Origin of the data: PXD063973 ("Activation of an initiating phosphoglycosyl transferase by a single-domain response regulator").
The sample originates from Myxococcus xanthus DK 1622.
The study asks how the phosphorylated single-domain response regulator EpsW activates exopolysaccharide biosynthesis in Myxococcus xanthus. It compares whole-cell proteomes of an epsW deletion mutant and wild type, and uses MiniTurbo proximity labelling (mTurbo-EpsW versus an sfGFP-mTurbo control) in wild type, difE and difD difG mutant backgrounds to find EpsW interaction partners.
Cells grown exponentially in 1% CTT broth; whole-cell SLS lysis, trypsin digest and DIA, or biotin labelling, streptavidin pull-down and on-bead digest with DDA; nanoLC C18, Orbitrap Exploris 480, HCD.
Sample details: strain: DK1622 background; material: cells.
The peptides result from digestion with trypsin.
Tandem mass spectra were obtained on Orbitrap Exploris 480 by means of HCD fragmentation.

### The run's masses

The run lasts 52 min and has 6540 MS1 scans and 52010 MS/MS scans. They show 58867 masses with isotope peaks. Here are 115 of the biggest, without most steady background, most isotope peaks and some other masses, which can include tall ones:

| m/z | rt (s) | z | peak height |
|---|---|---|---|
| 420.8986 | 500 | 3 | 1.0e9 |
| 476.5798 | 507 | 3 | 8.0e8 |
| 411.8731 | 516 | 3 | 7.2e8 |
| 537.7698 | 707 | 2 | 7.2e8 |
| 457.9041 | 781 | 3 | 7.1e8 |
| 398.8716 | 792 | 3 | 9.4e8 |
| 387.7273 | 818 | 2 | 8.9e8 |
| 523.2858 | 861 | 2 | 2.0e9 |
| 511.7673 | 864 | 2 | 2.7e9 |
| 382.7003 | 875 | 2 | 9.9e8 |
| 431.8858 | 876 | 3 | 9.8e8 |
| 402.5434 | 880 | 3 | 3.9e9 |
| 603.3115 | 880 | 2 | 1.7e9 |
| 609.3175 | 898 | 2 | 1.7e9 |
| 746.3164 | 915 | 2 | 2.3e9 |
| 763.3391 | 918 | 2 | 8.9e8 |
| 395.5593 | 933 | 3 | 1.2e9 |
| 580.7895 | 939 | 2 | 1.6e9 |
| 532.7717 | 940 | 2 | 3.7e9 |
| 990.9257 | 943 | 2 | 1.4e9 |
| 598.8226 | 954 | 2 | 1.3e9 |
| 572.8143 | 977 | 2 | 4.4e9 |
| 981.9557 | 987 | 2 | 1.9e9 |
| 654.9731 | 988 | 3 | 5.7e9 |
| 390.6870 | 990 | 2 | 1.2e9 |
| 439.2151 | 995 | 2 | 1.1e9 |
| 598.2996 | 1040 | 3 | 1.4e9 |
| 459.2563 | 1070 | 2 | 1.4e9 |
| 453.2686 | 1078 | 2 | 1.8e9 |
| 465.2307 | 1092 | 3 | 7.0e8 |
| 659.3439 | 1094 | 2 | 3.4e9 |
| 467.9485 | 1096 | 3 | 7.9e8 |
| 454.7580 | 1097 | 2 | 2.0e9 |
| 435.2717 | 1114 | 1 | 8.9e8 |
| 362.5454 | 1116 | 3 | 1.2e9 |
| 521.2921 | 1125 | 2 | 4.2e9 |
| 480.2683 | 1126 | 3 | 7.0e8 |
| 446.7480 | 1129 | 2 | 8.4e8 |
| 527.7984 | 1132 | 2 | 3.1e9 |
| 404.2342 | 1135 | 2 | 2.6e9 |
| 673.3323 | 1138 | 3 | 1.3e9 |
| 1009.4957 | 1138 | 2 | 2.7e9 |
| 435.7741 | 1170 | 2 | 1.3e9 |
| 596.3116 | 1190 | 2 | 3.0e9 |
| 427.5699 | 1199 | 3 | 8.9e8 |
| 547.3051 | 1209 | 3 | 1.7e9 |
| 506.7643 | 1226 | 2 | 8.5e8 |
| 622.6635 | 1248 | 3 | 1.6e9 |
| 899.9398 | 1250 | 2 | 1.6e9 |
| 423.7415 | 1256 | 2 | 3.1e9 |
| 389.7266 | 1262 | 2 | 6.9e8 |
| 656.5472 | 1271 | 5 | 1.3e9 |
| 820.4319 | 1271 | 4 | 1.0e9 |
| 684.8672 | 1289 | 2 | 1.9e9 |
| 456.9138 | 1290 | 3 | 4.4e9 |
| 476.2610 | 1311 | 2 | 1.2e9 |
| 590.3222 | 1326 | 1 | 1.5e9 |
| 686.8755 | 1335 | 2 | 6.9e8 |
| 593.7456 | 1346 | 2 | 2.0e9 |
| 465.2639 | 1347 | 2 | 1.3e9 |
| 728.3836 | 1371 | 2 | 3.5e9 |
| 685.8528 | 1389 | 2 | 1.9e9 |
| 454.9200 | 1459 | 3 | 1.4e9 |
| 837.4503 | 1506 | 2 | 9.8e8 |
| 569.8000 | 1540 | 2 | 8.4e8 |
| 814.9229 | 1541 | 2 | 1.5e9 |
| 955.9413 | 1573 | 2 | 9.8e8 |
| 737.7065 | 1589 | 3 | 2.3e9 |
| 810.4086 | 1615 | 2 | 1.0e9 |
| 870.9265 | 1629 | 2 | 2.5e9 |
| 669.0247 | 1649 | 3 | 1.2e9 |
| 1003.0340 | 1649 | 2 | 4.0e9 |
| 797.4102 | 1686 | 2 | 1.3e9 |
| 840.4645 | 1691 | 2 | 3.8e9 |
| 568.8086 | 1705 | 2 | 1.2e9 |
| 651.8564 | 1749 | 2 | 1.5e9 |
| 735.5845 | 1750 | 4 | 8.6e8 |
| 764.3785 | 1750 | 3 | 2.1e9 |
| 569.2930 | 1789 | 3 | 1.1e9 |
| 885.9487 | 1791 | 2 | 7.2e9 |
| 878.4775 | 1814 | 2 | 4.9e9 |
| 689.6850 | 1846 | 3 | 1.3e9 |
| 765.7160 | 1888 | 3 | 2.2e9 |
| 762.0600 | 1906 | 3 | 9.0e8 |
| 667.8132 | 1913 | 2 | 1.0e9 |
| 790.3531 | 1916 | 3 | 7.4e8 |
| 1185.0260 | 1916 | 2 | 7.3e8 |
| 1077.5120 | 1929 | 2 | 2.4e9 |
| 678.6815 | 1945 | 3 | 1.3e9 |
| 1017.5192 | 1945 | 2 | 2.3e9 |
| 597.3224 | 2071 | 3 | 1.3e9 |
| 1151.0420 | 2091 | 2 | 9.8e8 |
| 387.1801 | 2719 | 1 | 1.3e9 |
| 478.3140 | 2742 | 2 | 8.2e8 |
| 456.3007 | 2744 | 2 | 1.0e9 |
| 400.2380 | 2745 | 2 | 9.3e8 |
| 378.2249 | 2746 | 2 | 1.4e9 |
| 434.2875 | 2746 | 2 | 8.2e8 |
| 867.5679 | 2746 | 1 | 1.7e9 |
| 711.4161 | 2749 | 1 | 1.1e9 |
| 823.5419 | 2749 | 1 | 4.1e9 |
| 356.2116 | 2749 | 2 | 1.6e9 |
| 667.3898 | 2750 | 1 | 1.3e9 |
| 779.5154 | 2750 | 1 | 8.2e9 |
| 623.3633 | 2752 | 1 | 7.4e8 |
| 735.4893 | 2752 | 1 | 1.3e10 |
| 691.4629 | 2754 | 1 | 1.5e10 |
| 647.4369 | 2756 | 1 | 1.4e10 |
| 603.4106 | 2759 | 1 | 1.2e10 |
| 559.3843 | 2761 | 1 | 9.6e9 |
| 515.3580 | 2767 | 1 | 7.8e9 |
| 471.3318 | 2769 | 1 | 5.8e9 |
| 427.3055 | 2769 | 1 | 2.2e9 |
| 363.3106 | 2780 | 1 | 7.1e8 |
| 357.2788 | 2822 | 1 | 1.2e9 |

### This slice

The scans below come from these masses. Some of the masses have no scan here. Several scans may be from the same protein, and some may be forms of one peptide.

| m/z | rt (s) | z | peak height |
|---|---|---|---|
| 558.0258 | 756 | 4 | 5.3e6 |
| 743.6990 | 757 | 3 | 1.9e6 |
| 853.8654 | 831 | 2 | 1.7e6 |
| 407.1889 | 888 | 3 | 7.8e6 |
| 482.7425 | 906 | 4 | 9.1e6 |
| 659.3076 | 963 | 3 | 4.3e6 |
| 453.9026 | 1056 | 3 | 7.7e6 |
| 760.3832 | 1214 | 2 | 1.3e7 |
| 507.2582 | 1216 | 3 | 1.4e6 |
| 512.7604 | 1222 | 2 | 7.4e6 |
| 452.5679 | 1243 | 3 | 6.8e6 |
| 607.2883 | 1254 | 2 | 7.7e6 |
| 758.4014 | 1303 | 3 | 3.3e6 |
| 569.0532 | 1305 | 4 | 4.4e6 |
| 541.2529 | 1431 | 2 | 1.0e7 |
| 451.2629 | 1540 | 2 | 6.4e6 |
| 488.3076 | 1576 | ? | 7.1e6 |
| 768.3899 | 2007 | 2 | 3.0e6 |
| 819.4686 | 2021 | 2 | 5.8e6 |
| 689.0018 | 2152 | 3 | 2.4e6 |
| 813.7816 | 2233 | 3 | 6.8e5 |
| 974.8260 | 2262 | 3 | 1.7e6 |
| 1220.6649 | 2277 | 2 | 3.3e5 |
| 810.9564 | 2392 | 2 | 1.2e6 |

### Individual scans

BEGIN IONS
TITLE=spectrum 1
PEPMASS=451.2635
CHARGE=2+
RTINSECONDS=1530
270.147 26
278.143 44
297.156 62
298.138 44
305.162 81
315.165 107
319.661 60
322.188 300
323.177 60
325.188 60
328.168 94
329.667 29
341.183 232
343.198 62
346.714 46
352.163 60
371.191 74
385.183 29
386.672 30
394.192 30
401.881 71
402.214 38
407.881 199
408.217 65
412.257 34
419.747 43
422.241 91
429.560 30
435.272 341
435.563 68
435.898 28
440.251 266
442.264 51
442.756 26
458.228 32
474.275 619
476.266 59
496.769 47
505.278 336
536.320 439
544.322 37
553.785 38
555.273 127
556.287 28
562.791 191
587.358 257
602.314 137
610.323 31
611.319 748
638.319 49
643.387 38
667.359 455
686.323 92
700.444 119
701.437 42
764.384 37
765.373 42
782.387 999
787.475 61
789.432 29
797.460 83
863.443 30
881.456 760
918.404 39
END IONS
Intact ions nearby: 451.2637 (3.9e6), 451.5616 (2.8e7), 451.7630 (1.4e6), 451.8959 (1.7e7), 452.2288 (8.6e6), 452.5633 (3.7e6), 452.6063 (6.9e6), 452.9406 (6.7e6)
Fragment annotation: 474.275 = y4; 587.358 = y5; 700.444 = y6; 787.475 = y7; 315.165 = b3; 297.156 = b3-H2O; 298.138 = b3-NH3
Putative IDs:
1. NSLIPMVK - fairly confident, 95%
From: Uncharacterized protein stkORF673 (stkORF673, P96552)
Another precursor seems to contribute: MPDKVDMTIFR/3 at m/z 451.56, with 322.188 = y2; 435.272 = y3; 536.320 = y4; 667.359 = y5; 686.323 = b6; 782.387 = y6; 881.456 = y7; 918.404 = b8

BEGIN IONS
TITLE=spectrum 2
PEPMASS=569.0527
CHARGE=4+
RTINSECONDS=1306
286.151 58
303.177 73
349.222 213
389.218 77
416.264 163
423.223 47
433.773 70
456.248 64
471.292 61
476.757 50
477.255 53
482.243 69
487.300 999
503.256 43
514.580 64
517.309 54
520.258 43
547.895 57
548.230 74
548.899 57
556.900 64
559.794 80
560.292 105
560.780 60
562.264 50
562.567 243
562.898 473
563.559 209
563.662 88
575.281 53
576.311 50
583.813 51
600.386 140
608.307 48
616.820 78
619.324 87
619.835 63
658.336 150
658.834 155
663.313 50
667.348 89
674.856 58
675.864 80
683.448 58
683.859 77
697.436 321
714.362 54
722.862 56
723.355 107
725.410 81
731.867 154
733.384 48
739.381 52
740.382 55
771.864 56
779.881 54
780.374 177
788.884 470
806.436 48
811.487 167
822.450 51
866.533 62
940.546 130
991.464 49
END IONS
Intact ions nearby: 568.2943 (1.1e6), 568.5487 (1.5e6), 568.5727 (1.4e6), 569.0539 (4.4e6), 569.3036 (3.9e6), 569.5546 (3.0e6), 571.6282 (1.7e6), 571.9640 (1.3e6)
Fragment annotation: 303.177 = y2; 416.264 = y3; 487.300 = y4; 600.386 = y5; 697.436 = y6; 349.222 = y6 2+; 811.487 = y7; 562.264 = b4; 663.313 = b5; 503.256 = b8 2+; 559.794 = b9 2+; 616.820 = b10 2+; 667.348 = b11 2+; 731.867 = b12 2+; 788.884 = b13 2+; 286.151 = y2-NH3; 683.859 = y12-NH3 2+; 733.384 = y13-NH3 2+; 608.307 = b10-NH3 2+; 658.336 = b11-H2O 2+; 658.834 = b11-NH3 2+; 722.862 = b12-H2O 2+; 723.355 = b12-NH3 2+; 779.881 = b13-H2O 2+; 780.374 = b13-NH3 2+; 560.292 = b9 2+ M+1
Putative IDs:
1. FREETKVDLNTENPIALQR - tentative, 50%
2. FREETKVDLNTENPIAIQR - tentative, 50%
The sequence fits with Ile and with Leu.
From: Uncharacterized protein stkORF673 (stkORF673, P96552)
Another precursor seems to contribute: VVEQIVGAVPK/2 at m/z 569.85, with 456.248 = b4; 471.292 = y5; 683.448 = y7; 940.546 = y9

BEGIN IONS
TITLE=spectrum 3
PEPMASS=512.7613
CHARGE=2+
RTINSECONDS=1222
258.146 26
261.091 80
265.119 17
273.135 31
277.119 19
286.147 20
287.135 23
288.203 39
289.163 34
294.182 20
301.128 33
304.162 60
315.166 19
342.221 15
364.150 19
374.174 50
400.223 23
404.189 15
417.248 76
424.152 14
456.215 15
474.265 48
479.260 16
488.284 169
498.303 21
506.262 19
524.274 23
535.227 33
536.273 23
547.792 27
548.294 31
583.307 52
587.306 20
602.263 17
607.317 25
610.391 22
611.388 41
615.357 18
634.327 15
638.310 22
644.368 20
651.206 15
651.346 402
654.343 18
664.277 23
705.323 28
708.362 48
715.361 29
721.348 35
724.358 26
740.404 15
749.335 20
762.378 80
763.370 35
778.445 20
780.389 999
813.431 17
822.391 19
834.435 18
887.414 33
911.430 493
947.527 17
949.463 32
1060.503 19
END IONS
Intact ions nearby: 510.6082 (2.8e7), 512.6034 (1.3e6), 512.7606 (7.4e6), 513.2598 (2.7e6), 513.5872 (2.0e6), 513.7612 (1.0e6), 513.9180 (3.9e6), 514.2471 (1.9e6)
Fragment annotation: 304.162 = y2; 417.248 = y3; 488.284 = y4; 651.346 = y5; 780.389 = y6; 911.430 = y7; 456.215 = y7 2+; 374.174 = b3; 286.147 = y2-H2O; 287.135 = y2-NH3; 400.223 = y3-NH3; 634.327 = y5-NH3; 762.378 = y6-H2O; 763.370 = y6-NH3; 261.091 = internal-ME; 364.150 = internal-EYA; 424.152 = internal-MEY
Putative IDs:
1. IMEYALER - confident, 99%
From: Uncharacterized protein stkORF673 (stkORF673, P96552)

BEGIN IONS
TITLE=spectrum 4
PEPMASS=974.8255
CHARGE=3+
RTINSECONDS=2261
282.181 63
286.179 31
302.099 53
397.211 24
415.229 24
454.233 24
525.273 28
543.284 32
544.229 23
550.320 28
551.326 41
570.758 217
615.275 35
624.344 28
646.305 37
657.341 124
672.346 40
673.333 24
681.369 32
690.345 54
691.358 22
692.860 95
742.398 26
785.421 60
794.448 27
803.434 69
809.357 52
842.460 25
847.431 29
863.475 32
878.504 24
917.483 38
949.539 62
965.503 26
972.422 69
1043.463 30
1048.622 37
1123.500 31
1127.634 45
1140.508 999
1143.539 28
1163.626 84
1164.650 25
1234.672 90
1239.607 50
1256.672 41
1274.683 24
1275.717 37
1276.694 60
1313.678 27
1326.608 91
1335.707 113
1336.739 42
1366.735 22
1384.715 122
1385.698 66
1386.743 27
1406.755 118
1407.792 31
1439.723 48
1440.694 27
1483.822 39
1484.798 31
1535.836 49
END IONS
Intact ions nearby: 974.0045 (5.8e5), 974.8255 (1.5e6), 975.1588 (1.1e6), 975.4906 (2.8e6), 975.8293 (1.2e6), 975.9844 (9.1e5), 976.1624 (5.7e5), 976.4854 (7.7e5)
Fragment annotation: 809.357 = y6; 972.422 = y7; 1043.463 = y8; 1140.508 = y9; 570.758 = y9 2+; 1326.608 = y11; 286.179 = b3; 543.284 = b5; 690.345 = b6; 803.434 = b7; 917.483 = b9; 1256.672 = b12; 1313.678 = b13; 1384.715 = b14; 1123.500 = y9-NH3; 397.211 = b4-H2O; 525.273 = b5-H2O; 672.346 = b6-H2O; 785.421 = b7-H2O; 1239.607 = b12-NH3
Putative IDs:
1. TIAEQFLGGPIEGAVISVPAYYNDNQR - confident, 99%
From: Uncharacterized protein stkORF673 (stkORF673, P96552)
Another precursor seems to contribute: GEDLEATADVAEVVSFAVK/2 at m/z 975.48, with 302.099 = b3; 544.229 = b5; 551.326 = y5; 878.504 = y8; 949.539 = y9; 1234.672 = y12; 1406.755 = y14

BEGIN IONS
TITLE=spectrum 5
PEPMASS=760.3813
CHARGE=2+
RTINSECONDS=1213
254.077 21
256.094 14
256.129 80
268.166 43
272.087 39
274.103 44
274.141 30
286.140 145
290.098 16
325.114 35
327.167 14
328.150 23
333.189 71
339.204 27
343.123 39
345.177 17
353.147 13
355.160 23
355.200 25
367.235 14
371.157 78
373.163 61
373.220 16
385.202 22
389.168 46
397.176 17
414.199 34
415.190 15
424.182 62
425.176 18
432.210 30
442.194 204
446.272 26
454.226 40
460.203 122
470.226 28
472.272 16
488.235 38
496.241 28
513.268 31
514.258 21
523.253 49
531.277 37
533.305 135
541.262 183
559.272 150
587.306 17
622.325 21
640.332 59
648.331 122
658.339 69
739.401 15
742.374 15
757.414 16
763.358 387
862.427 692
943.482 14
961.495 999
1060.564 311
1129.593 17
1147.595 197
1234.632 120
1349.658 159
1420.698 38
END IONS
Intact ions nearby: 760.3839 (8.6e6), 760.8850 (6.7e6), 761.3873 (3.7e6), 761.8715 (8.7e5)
Fragment annotation: 333.189 = y3; 446.272 = y4; 533.305 = y5; 648.331 = y6; 763.358 = y7; 862.427 = y8; 961.495 = y9; 1060.564 = y10; 1147.595 = y11; 1234.632 = y12; 1349.658 = y13; 1420.698 = y14; 286.140 = b3; 460.203 = b5; 559.272 = b6; 658.339 = b7; 757.414 = b8; 943.482 = y9-H2O; 1129.593 = y11-H2O; 355.160 = b4-H2O; 442.194 = b5-H2O; 541.262 = b6-H2O; 640.332 = b7-H2O; 739.401 = b8-H2O; 432.210 = a5; 531.277 = a6; 256.094 = internal-ADS-H2O; 256.129 = internal-SSV-H2O; 272.087 = internal-DSS-H2O; 274.103 = internal-ADS; 274.141 = internal-SSV; 290.098 = internal-DSS; 389.168 = internal-DSSV
Putative IDs:
1. VADSSVVVDDSITGR - confident, 99%
From: Serine/threonine protein kinase (MXAN_4700, Q1D3A7)

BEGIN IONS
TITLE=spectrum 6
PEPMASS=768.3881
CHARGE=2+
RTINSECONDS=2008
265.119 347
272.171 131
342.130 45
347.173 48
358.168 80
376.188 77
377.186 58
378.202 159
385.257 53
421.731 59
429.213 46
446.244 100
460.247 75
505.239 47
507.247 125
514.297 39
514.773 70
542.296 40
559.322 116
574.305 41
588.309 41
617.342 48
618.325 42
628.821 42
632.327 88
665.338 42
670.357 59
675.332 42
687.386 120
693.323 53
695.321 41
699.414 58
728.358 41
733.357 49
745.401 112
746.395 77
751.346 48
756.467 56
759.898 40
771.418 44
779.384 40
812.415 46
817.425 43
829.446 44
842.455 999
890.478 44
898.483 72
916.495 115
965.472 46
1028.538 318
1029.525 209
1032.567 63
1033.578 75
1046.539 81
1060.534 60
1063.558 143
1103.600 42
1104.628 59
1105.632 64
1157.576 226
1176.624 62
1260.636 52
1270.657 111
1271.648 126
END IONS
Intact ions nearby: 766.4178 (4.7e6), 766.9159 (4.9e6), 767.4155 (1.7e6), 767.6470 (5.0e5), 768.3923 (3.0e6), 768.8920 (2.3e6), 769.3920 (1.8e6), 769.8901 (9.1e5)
Fragment annotation: 446.244 = b4; 559.322 = b5; 687.386 = b6; 916.495 = b8; 1063.558 = b9; 1176.624 = b10; 342.130 = y3-H2O; 1271.648 = y11-H2O; 429.213 = b4-NH3; 542.296 = b5-NH3; 670.357 = b6-NH3; 771.418 = b7-NH3; 898.483 = b8-H2O; 1046.539 = b9-NH3
Putative IDs:
1. VFAQLQTQFIDEP - fairly confident, 90%
From: Uncharacterized protein stkORF673 (stkORF673, P96552)
Another precursor seems to contribute: TYLEWPQTMLPR/2 at m/z 767.89, with 265.119 = b2; 272.171 = y2; 378.202 = b3; 385.257 = y3; 507.247 = b4; 617.342 = y5; 693.323 = b5; 745.401 = y6; 842.455 = y7; 1028.538 = y8; 1157.576 = y9; 1270.657 = y10

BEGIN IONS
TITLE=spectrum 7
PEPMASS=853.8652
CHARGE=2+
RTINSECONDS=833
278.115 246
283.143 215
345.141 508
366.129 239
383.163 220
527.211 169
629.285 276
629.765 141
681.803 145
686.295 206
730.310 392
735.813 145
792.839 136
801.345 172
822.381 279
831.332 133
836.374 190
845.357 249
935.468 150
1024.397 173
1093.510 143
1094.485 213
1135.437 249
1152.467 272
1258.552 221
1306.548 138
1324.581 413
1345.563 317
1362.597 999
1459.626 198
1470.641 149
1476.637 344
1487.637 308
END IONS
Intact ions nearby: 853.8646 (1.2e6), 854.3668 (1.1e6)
Fragment annotation: 383.163 = y3; 527.211 = y5; 1024.397 = y10; 1152.467 = y11; 1362.597 = y13; 681.803 = y13 2+; 1476.637 = y14; 345.141 = b3; 1093.510 = b10; 1324.581 = b13; 1487.637 = b14; 801.345 = b15 2+; 366.129 = y3-NH3; 1135.437 = y11-NH3; 1345.563 = y13-NH3; 1459.626 = y14-NH3; 730.310 = y14-NH3 2+; 735.813 = b14-NH3 2+; 792.839 = b15-NH3 2+; 845.357 = p-NH3 2+; 278.115 = internal-YN
Putative IDs:
1. TENPIQDHGTSGSYNS - confident, 99%
From: Serine/threonine protein kinase (MXAN_4700, Q1D3A7)

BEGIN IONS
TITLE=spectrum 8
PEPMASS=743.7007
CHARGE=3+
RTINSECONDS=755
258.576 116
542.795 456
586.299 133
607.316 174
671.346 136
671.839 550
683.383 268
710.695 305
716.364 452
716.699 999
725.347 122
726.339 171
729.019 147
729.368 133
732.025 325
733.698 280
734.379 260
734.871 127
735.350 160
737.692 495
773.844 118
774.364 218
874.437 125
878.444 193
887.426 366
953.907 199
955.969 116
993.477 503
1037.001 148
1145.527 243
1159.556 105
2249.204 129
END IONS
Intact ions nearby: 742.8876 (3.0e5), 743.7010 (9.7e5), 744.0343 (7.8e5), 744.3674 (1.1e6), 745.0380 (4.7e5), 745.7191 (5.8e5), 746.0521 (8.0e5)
Fragment annotation: 683.383 = y7; 542.795 = y11 2+; 607.316 = y12 2+; 671.839 = y13 2+; 993.477 = y20 2+; 887.426 = b9; 955.969 = b19 2+; 737.692 = p-H2O 3+
Putative IDs:
1. SRGSSPSLDEETGSRPAPVSGR - fairly confident, 90%
From: Serine/threonine protein kinase (MXAN_4700, Q1D3A7)

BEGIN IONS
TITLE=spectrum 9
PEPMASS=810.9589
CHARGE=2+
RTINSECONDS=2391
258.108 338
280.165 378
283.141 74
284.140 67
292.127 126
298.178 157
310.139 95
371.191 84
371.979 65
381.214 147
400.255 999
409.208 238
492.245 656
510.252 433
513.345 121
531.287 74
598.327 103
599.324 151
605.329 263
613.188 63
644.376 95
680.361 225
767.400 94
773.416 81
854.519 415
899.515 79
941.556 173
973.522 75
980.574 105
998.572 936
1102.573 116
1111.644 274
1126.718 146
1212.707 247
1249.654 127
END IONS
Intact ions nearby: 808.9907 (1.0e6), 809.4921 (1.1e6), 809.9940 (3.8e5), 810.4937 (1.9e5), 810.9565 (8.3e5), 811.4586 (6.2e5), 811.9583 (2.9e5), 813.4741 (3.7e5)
Fragment annotation: 400.255 = y4; 513.345 = y5; 644.376 = y6; 854.519 = y8; 941.556 = y9; 998.572 = y10; 1111.644 = y11; 1212.707 = y12; 310.139 = b3; 409.208 = b4; 510.252 = b5; 680.361 = b7; 767.400 = b8; 980.574 = y10-H2O; 292.127 = b3-H2O; 492.245 = b5-H2O; 605.329 = b6-H2O; 381.214 = a4; 280.165 = internal-TPV-H2O; 298.178 = internal-TPV
Putative IDs:
1. [Gln->pyro-Glu]-QTPVTLGSPLMLPVGK - confident, 99%
From: Serine/threonine protein kinase (MXAN_4700, Q1D3A7)

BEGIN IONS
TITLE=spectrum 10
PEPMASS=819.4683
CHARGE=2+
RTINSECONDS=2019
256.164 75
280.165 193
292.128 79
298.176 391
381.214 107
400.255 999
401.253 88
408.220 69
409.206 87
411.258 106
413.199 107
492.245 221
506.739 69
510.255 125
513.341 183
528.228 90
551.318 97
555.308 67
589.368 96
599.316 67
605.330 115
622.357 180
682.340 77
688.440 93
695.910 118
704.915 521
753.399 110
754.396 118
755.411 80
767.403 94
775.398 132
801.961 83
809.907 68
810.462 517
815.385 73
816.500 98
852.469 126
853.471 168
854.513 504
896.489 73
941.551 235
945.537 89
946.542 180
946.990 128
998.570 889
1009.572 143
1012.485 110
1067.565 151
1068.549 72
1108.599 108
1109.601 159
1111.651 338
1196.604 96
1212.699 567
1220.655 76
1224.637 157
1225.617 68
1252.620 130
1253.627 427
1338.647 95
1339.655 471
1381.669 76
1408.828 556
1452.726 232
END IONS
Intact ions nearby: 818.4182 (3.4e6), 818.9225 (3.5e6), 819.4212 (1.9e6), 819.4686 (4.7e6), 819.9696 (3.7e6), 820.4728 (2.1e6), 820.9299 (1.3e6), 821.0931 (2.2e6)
Relative to scan 9, this peptide measures about 17.02 Da heavier. Recurring here: scan 9's y4, y5, y8, y9, y10, y11 and y12.
Fragment annotation: 400.255 = y4; 513.341 = y5; 854.513 = y8; 941.551 = y9; 998.570 = y10; 1111.651 = y11; 1212.699 = y12; 1408.828 = y14; 704.915 = y14 2+; 695.910 = y14-H2O 2+; 408.220 = b4-H2O; 409.206 = b4-NH3; 510.255 = b5-NH3; 622.357 = b6-H2O; 767.403 = b8-NH3; 1220.655 = b12-H2O; 810.462 = p-H2O 2+; 411.258 = internal-PVTL
Putative IDs:
1. QTPVTLGSPLMLPVGK - confident, 99%
From: Serine/threonine protein kinase (MXAN_4700, Q1D3A7)
Another precursor seems to contribute: SPIDDYEQVTSLLR/2 at m/z 818.42, with 298.176 = b3; 528.228 = b5; 589.368 = y5; 945.537 = y8; 1108.599 = y9; 1338.647 = y11

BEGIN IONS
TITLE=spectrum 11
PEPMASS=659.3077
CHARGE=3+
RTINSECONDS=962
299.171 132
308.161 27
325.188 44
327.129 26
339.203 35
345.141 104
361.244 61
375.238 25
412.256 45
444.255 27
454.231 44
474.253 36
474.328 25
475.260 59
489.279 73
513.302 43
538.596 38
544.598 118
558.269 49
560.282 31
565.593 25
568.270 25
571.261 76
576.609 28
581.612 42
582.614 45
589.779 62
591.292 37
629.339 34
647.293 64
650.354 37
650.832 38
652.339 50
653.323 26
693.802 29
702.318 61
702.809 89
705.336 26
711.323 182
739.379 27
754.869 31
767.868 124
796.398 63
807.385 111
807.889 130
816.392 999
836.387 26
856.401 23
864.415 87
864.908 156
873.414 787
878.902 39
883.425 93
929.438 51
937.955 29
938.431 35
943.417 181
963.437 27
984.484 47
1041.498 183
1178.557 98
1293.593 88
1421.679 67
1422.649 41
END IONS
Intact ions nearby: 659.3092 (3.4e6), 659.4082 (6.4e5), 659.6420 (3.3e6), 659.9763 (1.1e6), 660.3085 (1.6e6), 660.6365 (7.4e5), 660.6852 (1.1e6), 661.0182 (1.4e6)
Against scan 7, the neutral mass is about 269.19 Da heavier. The peaks in common include that scan's b3. Shifted by that mass, divided by the ion's charge: scan 7's y3 to 652.339 (y5 here), y5 to 796.398 (y7 here), y10 to 1293.593 (y12 here), y13 2+ to 816.392 (y15 2+ here).
Fragment annotation: 375.238 = y3; 489.279 = y4; 652.339 = y5; 739.379 = y6; 796.398 = y7; 883.425 = y8; 984.484 = y9; 1041.498 = y10; 1178.557 = y11; 589.779 = y11 2+; 1293.593 = y12; 647.293 = y12 2+; 711.323 = y13 2+; 767.868 = y14 2+; 816.392 = y15 2+; 544.598 = y15 3+; 873.414 = y16 2+; 582.614 = y16 3+; 345.141 = b3; 702.318 = y13-H2O 2+; 702.809 = y13-NH3 2+; 807.385 = y15-H2O 2+; 807.889 = y15-NH3 2+; 864.415 = y16-H2O 2+; 864.908 = y16-NH3 2+; 929.438 = y17-NH3 2+; 327.129 = b3-H2O; 325.188 = internal-NPI; 339.203 = internal-PIQ; 454.231 = internal-ENPI; 591.292 = internal-PIQDH
Putative IDs:
1. TENPIQDHGTSGSYNSLR - confident, 99%
From: Serine/threonine protein kinase (MXAN_4700, Q1D3A7)

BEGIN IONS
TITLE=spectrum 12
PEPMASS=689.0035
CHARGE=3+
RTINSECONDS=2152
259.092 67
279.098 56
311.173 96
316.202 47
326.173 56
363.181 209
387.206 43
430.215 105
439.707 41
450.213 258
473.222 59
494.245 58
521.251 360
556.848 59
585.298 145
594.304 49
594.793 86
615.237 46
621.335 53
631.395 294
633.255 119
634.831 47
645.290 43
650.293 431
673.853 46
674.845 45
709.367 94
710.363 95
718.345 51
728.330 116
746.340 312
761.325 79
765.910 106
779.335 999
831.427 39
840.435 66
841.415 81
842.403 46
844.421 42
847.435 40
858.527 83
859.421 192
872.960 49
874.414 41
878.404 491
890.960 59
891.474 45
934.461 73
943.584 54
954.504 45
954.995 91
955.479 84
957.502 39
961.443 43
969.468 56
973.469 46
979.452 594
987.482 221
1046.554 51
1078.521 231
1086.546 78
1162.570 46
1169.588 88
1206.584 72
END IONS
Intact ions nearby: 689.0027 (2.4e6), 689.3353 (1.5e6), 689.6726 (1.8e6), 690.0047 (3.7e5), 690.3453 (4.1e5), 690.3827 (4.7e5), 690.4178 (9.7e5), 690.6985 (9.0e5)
Fragment annotation: 363.181 = y3; 450.213 = y4; 521.251 = y5; 650.293 = y6; 779.335 = y7; 878.404 = y8; 439.707 = y8 2+; 979.452 = y9; 1078.521 = y10; 1206.584 = y11; 473.222 = b4; 633.255 = b5; 746.340 = b6; 859.421 = b7; 987.482 = b8; 1086.546 = b9; 761.325 = y7-H2O; 961.443 = y9-H2O; 594.793 = y11-H2O 2+; 326.173 = b3-H2O; 728.330 = b6-H2O; 841.415 = b7-H2O; 969.468 = b8-H2O; 1169.588 = b10-H2O; 718.345 = a6; 831.427 = a7; 259.092 = internal-EE; 387.206 = internal-C[Carbamidomethyl]LL
Putative IDs:
1. LTEEC[Carbamidomethyl]LLQVTVEEASGMR - confident, 99%
From: Uncharacterized protein stkORF673 (stkORF673, P96552)

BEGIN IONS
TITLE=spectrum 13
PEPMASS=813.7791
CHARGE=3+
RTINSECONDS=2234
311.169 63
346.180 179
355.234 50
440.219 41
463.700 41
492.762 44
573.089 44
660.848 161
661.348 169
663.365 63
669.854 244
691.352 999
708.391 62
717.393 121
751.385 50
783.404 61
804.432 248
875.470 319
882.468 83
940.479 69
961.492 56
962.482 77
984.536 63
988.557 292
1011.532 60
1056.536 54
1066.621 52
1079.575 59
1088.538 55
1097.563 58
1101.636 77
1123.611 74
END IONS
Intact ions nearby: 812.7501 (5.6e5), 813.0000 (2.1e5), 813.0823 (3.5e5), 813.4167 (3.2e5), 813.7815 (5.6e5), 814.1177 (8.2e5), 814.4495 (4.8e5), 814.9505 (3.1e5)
Fragment annotation: 691.352 = y6; 346.180 = y6 2+; 804.432 = y7; 875.470 = y8; 988.557 = y9; 1101.636 = y10; 355.234 = b3; 783.404 = b7; 882.468 = b8; 1123.611 = b10
Putative IDs:
1. IQLNGQEVQLNTLLALPAGQYR - fairly confident, 90%
From: Serine/threonine protein kinase (MXAN_4700, Q1D3A7)

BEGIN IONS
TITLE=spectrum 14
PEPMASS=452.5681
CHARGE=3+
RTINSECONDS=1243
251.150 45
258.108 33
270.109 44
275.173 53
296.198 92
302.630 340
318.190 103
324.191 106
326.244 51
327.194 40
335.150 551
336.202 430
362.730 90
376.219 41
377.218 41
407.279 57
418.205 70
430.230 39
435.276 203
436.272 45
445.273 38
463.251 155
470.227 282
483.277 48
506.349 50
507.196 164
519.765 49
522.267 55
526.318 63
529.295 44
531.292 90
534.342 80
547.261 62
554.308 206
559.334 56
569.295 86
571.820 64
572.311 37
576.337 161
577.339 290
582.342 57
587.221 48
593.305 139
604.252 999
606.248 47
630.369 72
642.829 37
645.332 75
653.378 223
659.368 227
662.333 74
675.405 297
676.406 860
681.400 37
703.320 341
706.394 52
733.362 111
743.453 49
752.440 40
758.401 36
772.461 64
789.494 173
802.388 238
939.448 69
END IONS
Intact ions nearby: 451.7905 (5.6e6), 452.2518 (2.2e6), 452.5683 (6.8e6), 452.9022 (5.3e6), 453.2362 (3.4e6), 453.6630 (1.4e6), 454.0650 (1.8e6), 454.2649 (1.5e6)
Fragment annotation: 335.150 = y2; 507.196 = y4; 604.252 = y5; 302.630 = y5 2+; 703.320 = y6; 802.388 = y7; 939.448 = y8; 470.227 = y8 2+; 519.765 = y9 2+; 569.295 = y10 2+; 642.829 = y11 2+; 554.308 = b5; 653.378 = b6; 327.194 = b6 2+; 752.440 = b7; 587.221 = y5-NH3; 318.190 = b6-H2O 2+; 526.318 = a5; 270.109 = internal-PGD; 296.198 = internal-VVP; 336.202 = internal-VVH
Putative IDs:
1. AFVVHVVPGDC[Carbamidomethyl]R - confident, 99%
From: Uncharacterized protein stkORF673 (stkORF673, P96552)
Another precursor seems to contribute: LLVLSTQK/2 at m/z 451.29, with 275.173 = y2; 326.244 = b3; 376.219 = y3; 463.251 = y4; 576.337 = y5; 675.405 = y6

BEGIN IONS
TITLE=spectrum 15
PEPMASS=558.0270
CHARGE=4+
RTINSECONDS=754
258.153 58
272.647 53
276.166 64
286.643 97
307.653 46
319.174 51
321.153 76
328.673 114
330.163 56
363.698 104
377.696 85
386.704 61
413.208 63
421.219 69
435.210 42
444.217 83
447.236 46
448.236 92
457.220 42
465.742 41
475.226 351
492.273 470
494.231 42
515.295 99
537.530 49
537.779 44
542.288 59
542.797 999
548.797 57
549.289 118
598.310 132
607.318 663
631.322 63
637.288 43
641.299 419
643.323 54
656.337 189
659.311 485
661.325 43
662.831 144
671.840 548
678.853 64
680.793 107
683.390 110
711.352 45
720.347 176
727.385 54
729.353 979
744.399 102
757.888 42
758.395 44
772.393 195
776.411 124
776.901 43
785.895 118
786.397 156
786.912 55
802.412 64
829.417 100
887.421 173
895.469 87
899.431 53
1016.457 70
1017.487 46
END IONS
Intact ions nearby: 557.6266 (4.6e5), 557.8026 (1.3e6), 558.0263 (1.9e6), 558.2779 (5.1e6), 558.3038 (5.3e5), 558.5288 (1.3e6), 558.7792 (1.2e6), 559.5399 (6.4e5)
Same neutral mass as scan 8, in a different charge state and at about the same time. Recurring here: that scan's b9, y7, y11 2+, y12 2+ and y13 2+.
Fragment annotation: 319.174 = y3; 515.295 = y5; 258.153 = y5 2+; 683.390 = y7; 492.273 = y10 2+; 542.797 = y11 2+; 607.318 = y12 2+; 671.840 = y13 2+; 448.236 = y13 3+; 729.353 = y14 2+; 785.895 = y15 2+; 829.417 = y16 2+; 475.226 = b5; 286.643 = b6 2+; 659.311 = b7; 330.163 = b7 2+; 772.393 = b8; 386.704 = b8 2+; 887.421 = b9; 444.217 = b9 2+; 1016.457 = b10; 598.310 = y12-H2O 2+; 662.831 = y13-H2O 2+; 720.347 = y14-H2O 2+; 776.901 = y15-H2O 2+; 457.220 = b5-H2O; 641.299 = b7-H2O; 321.153 = b7-H2O 2+; 377.696 = b8-H2O 2+; 435.210 = b9-H2O 2+; 744.399 = a8; 786.397 = y15 2+ M+1
Putative IDs:
1. SRGSSPSLDEETGSRPAPVSGR - confident, 99%
From: Serine/threonine protein kinase (MXAN_4700, Q1D3A7)

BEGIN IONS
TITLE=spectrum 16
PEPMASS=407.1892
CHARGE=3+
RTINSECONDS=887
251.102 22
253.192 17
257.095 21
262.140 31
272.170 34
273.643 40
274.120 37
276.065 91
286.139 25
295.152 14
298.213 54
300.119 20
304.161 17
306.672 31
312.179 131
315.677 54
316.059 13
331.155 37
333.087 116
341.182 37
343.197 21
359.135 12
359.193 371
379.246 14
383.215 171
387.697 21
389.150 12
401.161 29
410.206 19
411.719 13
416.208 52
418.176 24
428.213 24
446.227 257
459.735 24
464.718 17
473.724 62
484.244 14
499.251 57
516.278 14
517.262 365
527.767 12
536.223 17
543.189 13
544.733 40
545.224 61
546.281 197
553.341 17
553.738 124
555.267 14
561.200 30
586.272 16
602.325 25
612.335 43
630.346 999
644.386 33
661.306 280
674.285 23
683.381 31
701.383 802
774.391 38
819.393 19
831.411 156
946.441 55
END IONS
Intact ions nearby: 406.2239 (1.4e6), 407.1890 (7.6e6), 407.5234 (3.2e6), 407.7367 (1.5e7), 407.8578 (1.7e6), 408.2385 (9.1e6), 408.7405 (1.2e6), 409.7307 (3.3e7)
Fragment annotation: 312.179 = y2; 383.215 = y3; 546.281 = y4; 273.643 = y4 2+; 661.306 = y5; 331.155 = y5 2+; 774.391 = y6; 387.697 = y6 2+; 831.411 = y7; 416.208 = y7 2+; 946.441 = y8; 473.724 = y8 2+; 553.738 = y9 2+; 274.120 = b2; 389.150 = b3; 674.285 = b6; 295.152 = y2-NH3; 464.718 = y8-H2O 2+; 544.733 = y9-H2O 2+; 545.224 = y9-NH3 2+; 286.139 = internal-DGL; 333.087 = internal-C[Carbamidomethyl]DG
Putative IDs:
1. IC[Carbamidomethyl]DGLDYAHR - fairly confident, 90%
2. LC[Carbamidomethyl]DGLDYAHR - doubtful, 5%
The sequence fits with Ile and with Leu.
From: Serine/threonine protein kinase (MXAN_4700, Q1D3A7)
Another precursor seems to contribute: IALASPDK/2 at m/z 407.74, with 262.140 = y2; 298.213 = b3; 359.193 = y3; 446.227 = y4; 517.262 = y5; 630.346 = y6; 701.383 = y7

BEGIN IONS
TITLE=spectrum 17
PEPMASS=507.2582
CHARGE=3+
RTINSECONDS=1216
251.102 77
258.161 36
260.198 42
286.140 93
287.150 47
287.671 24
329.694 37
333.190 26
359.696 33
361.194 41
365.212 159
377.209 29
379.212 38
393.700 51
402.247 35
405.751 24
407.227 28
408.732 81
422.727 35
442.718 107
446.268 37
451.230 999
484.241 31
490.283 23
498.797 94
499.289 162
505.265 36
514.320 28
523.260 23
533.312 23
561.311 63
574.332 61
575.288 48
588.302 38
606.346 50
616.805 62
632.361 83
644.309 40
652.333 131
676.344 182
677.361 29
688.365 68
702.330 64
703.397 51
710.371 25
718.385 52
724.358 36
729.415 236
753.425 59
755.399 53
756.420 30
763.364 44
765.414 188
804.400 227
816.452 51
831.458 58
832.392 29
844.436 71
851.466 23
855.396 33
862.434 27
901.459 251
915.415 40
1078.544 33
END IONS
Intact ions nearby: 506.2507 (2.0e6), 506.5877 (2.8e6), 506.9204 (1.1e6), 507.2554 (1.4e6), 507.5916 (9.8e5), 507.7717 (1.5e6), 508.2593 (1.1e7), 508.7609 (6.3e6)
Same neutral mass as scan 5, in a different charge state and at about the same time. The peaks in common include scan 5's b3, y3, y4, y5, y7 and y8.
Fragment annotation: 333.190 = y3; 446.268 = y4; 533.312 = y5; 763.364 = y7; 862.434 = y8; 286.140 = b3; 844.436 = y8-H2O; 702.330 = y14-NH3 2+
Putative IDs:
1. VADSSVVVDDSITGR - fairly confident, 90%
From: Serine/threonine protein kinase (MXAN_4700, Q1D3A7)

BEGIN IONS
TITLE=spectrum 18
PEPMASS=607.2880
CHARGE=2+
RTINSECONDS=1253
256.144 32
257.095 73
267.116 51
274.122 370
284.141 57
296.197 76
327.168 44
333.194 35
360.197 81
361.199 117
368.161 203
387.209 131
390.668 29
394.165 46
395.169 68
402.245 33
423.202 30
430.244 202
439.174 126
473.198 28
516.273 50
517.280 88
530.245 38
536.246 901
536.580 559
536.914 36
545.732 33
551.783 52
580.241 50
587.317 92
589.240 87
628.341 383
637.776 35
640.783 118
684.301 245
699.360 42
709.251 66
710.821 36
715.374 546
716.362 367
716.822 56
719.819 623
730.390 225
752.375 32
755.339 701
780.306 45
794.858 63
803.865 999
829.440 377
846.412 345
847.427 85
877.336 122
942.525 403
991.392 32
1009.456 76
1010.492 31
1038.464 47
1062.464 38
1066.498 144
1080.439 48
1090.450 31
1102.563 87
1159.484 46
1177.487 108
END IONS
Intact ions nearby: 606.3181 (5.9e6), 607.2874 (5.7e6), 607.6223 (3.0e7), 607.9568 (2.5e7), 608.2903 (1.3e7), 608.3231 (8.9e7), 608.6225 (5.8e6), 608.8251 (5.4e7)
Fragment annotation: 402.245 = y3; 628.341 = y5; 715.374 = y6; 846.412 = y7; 1066.498 = y9; 368.161 = b3
Putative IDs:
1. FGYMSPEQVR - confident, 99%
From: Serine/threonine protein kinase (MXAN_4700, Q1D3A7)

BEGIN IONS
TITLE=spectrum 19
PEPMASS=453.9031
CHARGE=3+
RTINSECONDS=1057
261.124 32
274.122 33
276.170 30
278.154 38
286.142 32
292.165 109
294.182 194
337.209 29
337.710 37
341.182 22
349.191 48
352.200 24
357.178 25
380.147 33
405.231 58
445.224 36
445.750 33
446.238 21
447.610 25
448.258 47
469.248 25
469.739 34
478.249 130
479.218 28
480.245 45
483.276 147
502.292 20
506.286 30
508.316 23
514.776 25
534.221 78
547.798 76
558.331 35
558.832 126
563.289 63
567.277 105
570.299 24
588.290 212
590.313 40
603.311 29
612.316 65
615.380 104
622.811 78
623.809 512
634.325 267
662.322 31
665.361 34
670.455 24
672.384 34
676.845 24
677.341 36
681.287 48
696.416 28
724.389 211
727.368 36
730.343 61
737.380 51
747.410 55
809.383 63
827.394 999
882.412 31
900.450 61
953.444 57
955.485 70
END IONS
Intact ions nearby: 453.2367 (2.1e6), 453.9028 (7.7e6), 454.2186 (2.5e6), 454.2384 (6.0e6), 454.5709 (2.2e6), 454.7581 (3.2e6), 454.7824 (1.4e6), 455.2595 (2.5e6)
Fragment annotation: 294.182 = y2; 480.245 = y4; 567.277 = y5; 730.343 = y6; 827.394 = y7; 955.485 = y8; 478.249 = y8 2+; 588.290 = y10 2+; 623.809 = y11 2+; 276.170 = y2-H2O; 809.383 = y7-H2O; 469.739 = y8-NH3 2+; 261.124 = internal-PY; 292.165 = internal-YK; 446.238 = internal-GYKP; 534.221 = internal-PYSGE; 681.287 = internal-PYSGEF
Putative IDs:
1. LAGYKPYSGEFK - confident, 99%
From: Serine/threonine protein kinase (MXAN_4700, Q1D3A7)
Another precursor seems to contribute: C[Carbamidomethyl]LADVAMK/2 at m/z 454.22, with 274.122 = b2; 278.154 = y2; 349.191 = y3; 448.258 = y4; 563.289 = y5; 634.325 = y6; 747.410 = y7

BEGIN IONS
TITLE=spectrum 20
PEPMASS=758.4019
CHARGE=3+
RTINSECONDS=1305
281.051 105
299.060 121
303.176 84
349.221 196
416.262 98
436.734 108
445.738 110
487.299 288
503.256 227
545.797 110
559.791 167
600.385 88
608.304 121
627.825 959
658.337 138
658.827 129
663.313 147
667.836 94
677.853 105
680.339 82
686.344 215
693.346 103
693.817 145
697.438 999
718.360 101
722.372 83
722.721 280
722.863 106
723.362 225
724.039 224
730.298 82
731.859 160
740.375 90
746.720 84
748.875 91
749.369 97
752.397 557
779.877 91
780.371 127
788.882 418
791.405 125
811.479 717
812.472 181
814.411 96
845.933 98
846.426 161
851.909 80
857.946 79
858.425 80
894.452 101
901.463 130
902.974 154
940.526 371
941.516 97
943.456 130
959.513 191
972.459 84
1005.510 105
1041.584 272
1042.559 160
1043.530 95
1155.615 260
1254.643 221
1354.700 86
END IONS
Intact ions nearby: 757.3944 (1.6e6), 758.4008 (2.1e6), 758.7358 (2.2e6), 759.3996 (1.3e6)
Fragment annotation: 303.176 = y2; 416.262 = y3; 487.299 = y4; 600.385 = y5; 697.438 = y6; 349.221 = y6 2+; 811.479 = y7; 940.526 = y8; 1041.584 = y9; 1155.615 = y10; 663.313 = b5; 791.405 = b6; 445.738 = b7 2+; 1005.510 = b8; 503.256 = b8 2+; 559.791 = b9 2+; 731.859 = b12 2+; 788.882 = b13 2+; 436.734 = b7-H2O 2+; 608.304 = b10-NH3 2+; 658.337 = b11-H2O 2+; 658.827 = b11-NH3 2+; 722.863 = b12-H2O 2+; 723.362 = b12-NH3 2+; 779.877 = b13-H2O 2+; 780.371 = b13-NH3 2+; 752.397 = p-H2O 3+
Putative IDs:
1. FREETKVDLNTENPIALQR - tentative, 50%
2. FREETKVDLNTENPIAIQR - tentative, 50%
The sequence fits with Ile and with Leu.
From: Uncharacterized protein stkORF673 (stkORF673, P96552)

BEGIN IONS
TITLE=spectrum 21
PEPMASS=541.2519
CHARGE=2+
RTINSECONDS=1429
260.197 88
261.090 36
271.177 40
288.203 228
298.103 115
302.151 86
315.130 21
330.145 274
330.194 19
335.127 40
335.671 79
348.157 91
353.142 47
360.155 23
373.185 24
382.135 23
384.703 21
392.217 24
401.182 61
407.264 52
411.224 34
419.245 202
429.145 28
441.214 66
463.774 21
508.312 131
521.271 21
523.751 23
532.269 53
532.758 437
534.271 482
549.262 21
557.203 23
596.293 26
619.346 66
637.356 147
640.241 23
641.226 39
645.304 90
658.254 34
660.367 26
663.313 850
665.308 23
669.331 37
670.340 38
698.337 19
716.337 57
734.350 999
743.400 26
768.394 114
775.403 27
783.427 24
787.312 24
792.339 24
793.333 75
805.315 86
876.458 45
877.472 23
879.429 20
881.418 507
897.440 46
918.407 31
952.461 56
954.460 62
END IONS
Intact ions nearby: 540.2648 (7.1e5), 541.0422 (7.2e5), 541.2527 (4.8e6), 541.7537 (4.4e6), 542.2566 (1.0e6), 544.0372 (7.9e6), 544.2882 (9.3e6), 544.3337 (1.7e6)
Fragment annotation: 288.203 = y2; 419.245 = y3; 534.271 = y4; 663.313 = y5; 734.350 = y6; 881.418 = y7; 441.214 = y7 2+; 952.461 = y8; 348.157 = b3; 271.177 = y2-NH3; 645.304 = y5-H2O; 716.337 = y6-H2O; 330.145 = b3-H2O; 401.182 = b4-H2O
Putative IDs:
1. EAFAEDMLR - confident, 99%
From: Serine/threonine protein kinase (MXAN_4700, Q1D3A7)

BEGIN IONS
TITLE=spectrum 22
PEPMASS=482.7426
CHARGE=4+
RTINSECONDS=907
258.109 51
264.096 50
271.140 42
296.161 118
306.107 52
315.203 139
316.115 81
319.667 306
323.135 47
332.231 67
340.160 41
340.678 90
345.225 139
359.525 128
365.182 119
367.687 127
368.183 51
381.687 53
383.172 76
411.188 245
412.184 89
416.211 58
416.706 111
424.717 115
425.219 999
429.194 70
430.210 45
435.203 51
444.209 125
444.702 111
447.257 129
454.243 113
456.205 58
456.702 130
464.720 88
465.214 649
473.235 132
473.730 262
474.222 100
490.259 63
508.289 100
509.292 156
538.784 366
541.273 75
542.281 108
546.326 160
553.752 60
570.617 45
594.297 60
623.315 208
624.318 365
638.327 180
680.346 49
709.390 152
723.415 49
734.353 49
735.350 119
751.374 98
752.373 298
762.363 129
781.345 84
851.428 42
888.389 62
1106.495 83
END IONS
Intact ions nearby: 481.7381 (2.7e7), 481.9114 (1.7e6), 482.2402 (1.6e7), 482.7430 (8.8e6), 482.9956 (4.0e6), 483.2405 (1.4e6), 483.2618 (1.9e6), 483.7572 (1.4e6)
Fragment annotation: 332.231 = y3; 447.257 = y4; 546.326 = y5; 709.390 = y6; 594.297 = y17 3+; 1106.495 = b11; 553.752 = b11 2+; 315.203 = y3-NH3
Putative IDs:
1. FAC[Carbamidomethyl]STKPAGADIYVDGKK - fairly confident, 90%
From: Serine/threonine protein kinase (MXAN_4700, Q1D3A7)
Another precursor seems to contribute: NPQDYLGR/2 at m/z 481.74, with 340.160 = b3; 345.225 = y3; 508.289 = y4; 623.315 = y5; 751.374 = y6

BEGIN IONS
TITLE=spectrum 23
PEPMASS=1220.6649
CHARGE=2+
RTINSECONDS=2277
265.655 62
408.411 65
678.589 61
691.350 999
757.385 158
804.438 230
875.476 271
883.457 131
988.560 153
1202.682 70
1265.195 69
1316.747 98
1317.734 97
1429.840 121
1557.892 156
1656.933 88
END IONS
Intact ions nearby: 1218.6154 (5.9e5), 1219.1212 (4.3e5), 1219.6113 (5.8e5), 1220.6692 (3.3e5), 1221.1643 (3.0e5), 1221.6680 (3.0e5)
Relative to scan 13, this peptide measures about 1.00 Da heavier. Shared peaks include scan 13's y6, y7, y8 and y9. Shifted by that mass: that scan's b8 to 883.457.
Fragment annotation: 691.350 = y6; 804.438 = y7; 875.476 = y8; 988.560 = y9; 1202.682 = y11; 1316.747 = y12; 1429.840 = y13; 1557.892 = y14; 1656.933 = y15; 883.457 = b8
Putative IDs:
1. IQLN[Deamidated]GQEVQLNTLLALPAGQYR - leaning, 80%
2. IQ[Deamidated]LNGQEVQLNTLLALPAGQYR - doubtful, 5%
From: Serine/threonine protein kinase (MXAN_4700, Q1D3A7)

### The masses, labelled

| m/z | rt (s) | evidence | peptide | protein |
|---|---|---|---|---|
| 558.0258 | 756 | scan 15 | SRGSSPSLDEETGSRPAPVSGR | Serine/threonine protein kinase (Q1D3A7) |
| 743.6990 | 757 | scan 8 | SRGSSPSLDEETGSRPAPVSGR | Serine/threonine protein kinase (Q1D3A7) |
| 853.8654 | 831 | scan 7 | TENPIQDHGTSGSYNS | Serine/threonine protein kinase (Q1D3A7) |
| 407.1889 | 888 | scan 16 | IC[Carbamidomethyl]DGLDYAHR | Serine/threonine protein kinase (Q1D3A7) |
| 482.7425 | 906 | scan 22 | FAC[Carbamidomethyl]STKPAGADIYVDGKK | Serine/threonine protein kinase (Q1D3A7) |
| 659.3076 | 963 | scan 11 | TENPIQDHGTSGSYNSLR | Serine/threonine protein kinase (Q1D3A7) |
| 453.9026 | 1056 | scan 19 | LAGYKPYSGEFK | Serine/threonine protein kinase (Q1D3A7) |
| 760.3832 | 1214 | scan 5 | VADSSVVVDDSITGR | Serine/threonine protein kinase (Q1D3A7) |
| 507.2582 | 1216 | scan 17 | VADSSVVVDDSITGR | Serine/threonine protein kinase (Q1D3A7) |
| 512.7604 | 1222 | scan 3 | IMEYALER | stkORF673 |
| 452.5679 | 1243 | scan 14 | AFVVHVVPGDC[Carbamidomethyl]R | stkORF673 |
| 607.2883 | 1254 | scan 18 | FGYMSPEQVR | Serine/threonine protein kinase (Q1D3A7) |
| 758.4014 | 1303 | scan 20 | FREETKVDLNTENPIALQR (I or L uncertain) | stkORF673 |
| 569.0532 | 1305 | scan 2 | FREETKVDLNTENPIALQR (I or L uncertain) | stkORF673 |
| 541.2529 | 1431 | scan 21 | EAFAEDMLR | Serine/threonine protein kinase (Q1D3A7) |
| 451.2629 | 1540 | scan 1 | NSLIPMVK | stkORF673 |
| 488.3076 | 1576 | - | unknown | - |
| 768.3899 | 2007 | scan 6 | VFAQLQTQFIDEP | stkORF673 |
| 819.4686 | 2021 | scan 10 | QTPVTLGSPLMLPVGK | Serine/threonine protein kinase (Q1D3A7) |
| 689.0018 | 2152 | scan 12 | LTEEC[Carbamidomethyl]LLQVTVEEASGMR | stkORF673 |
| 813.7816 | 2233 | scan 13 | IQLNGQEVQLNTLLALPAGQYR | Serine/threonine protein kinase (Q1D3A7) |
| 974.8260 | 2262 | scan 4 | TIAEQFLGGPIEGAVISVPAYYNDNQR | stkORF673 |
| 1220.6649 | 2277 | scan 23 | IQLN[Deamidated]GQEVQLNTLLALPAGQYR (uncertain) | Serine/threonine protein kinase (Q1D3A7) |
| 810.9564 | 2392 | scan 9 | [Gln->pyro-Glu]-QTPVTLGSPLMLPVGK | Serine/threonine protein kinase (Q1D3A7) |

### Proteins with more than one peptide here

- Scans 1, 2, 3, 4, 6, 12, 14 and 20: 7 peptides of Uncharacterized protein stkORF673 (stkORF673, P96552). These scans cover residues 116-142, 222-248, 401-408, 459-476, 580-591 and 661-673 of its 673 residues.
- Scans 5, 7, 8, 9, 10, 11, 13, 15, 16, 17, 18, 19, 21, 22 and 23: 11 peptides of Serine/threonine protein kinase (MXAN_4700, Q1D3A7). These scans cover residues 124-133, 188-197, 303-311, 409-441, 487-508, 646-667, 808-819, 872-889 and 893-908 of its 941 residues.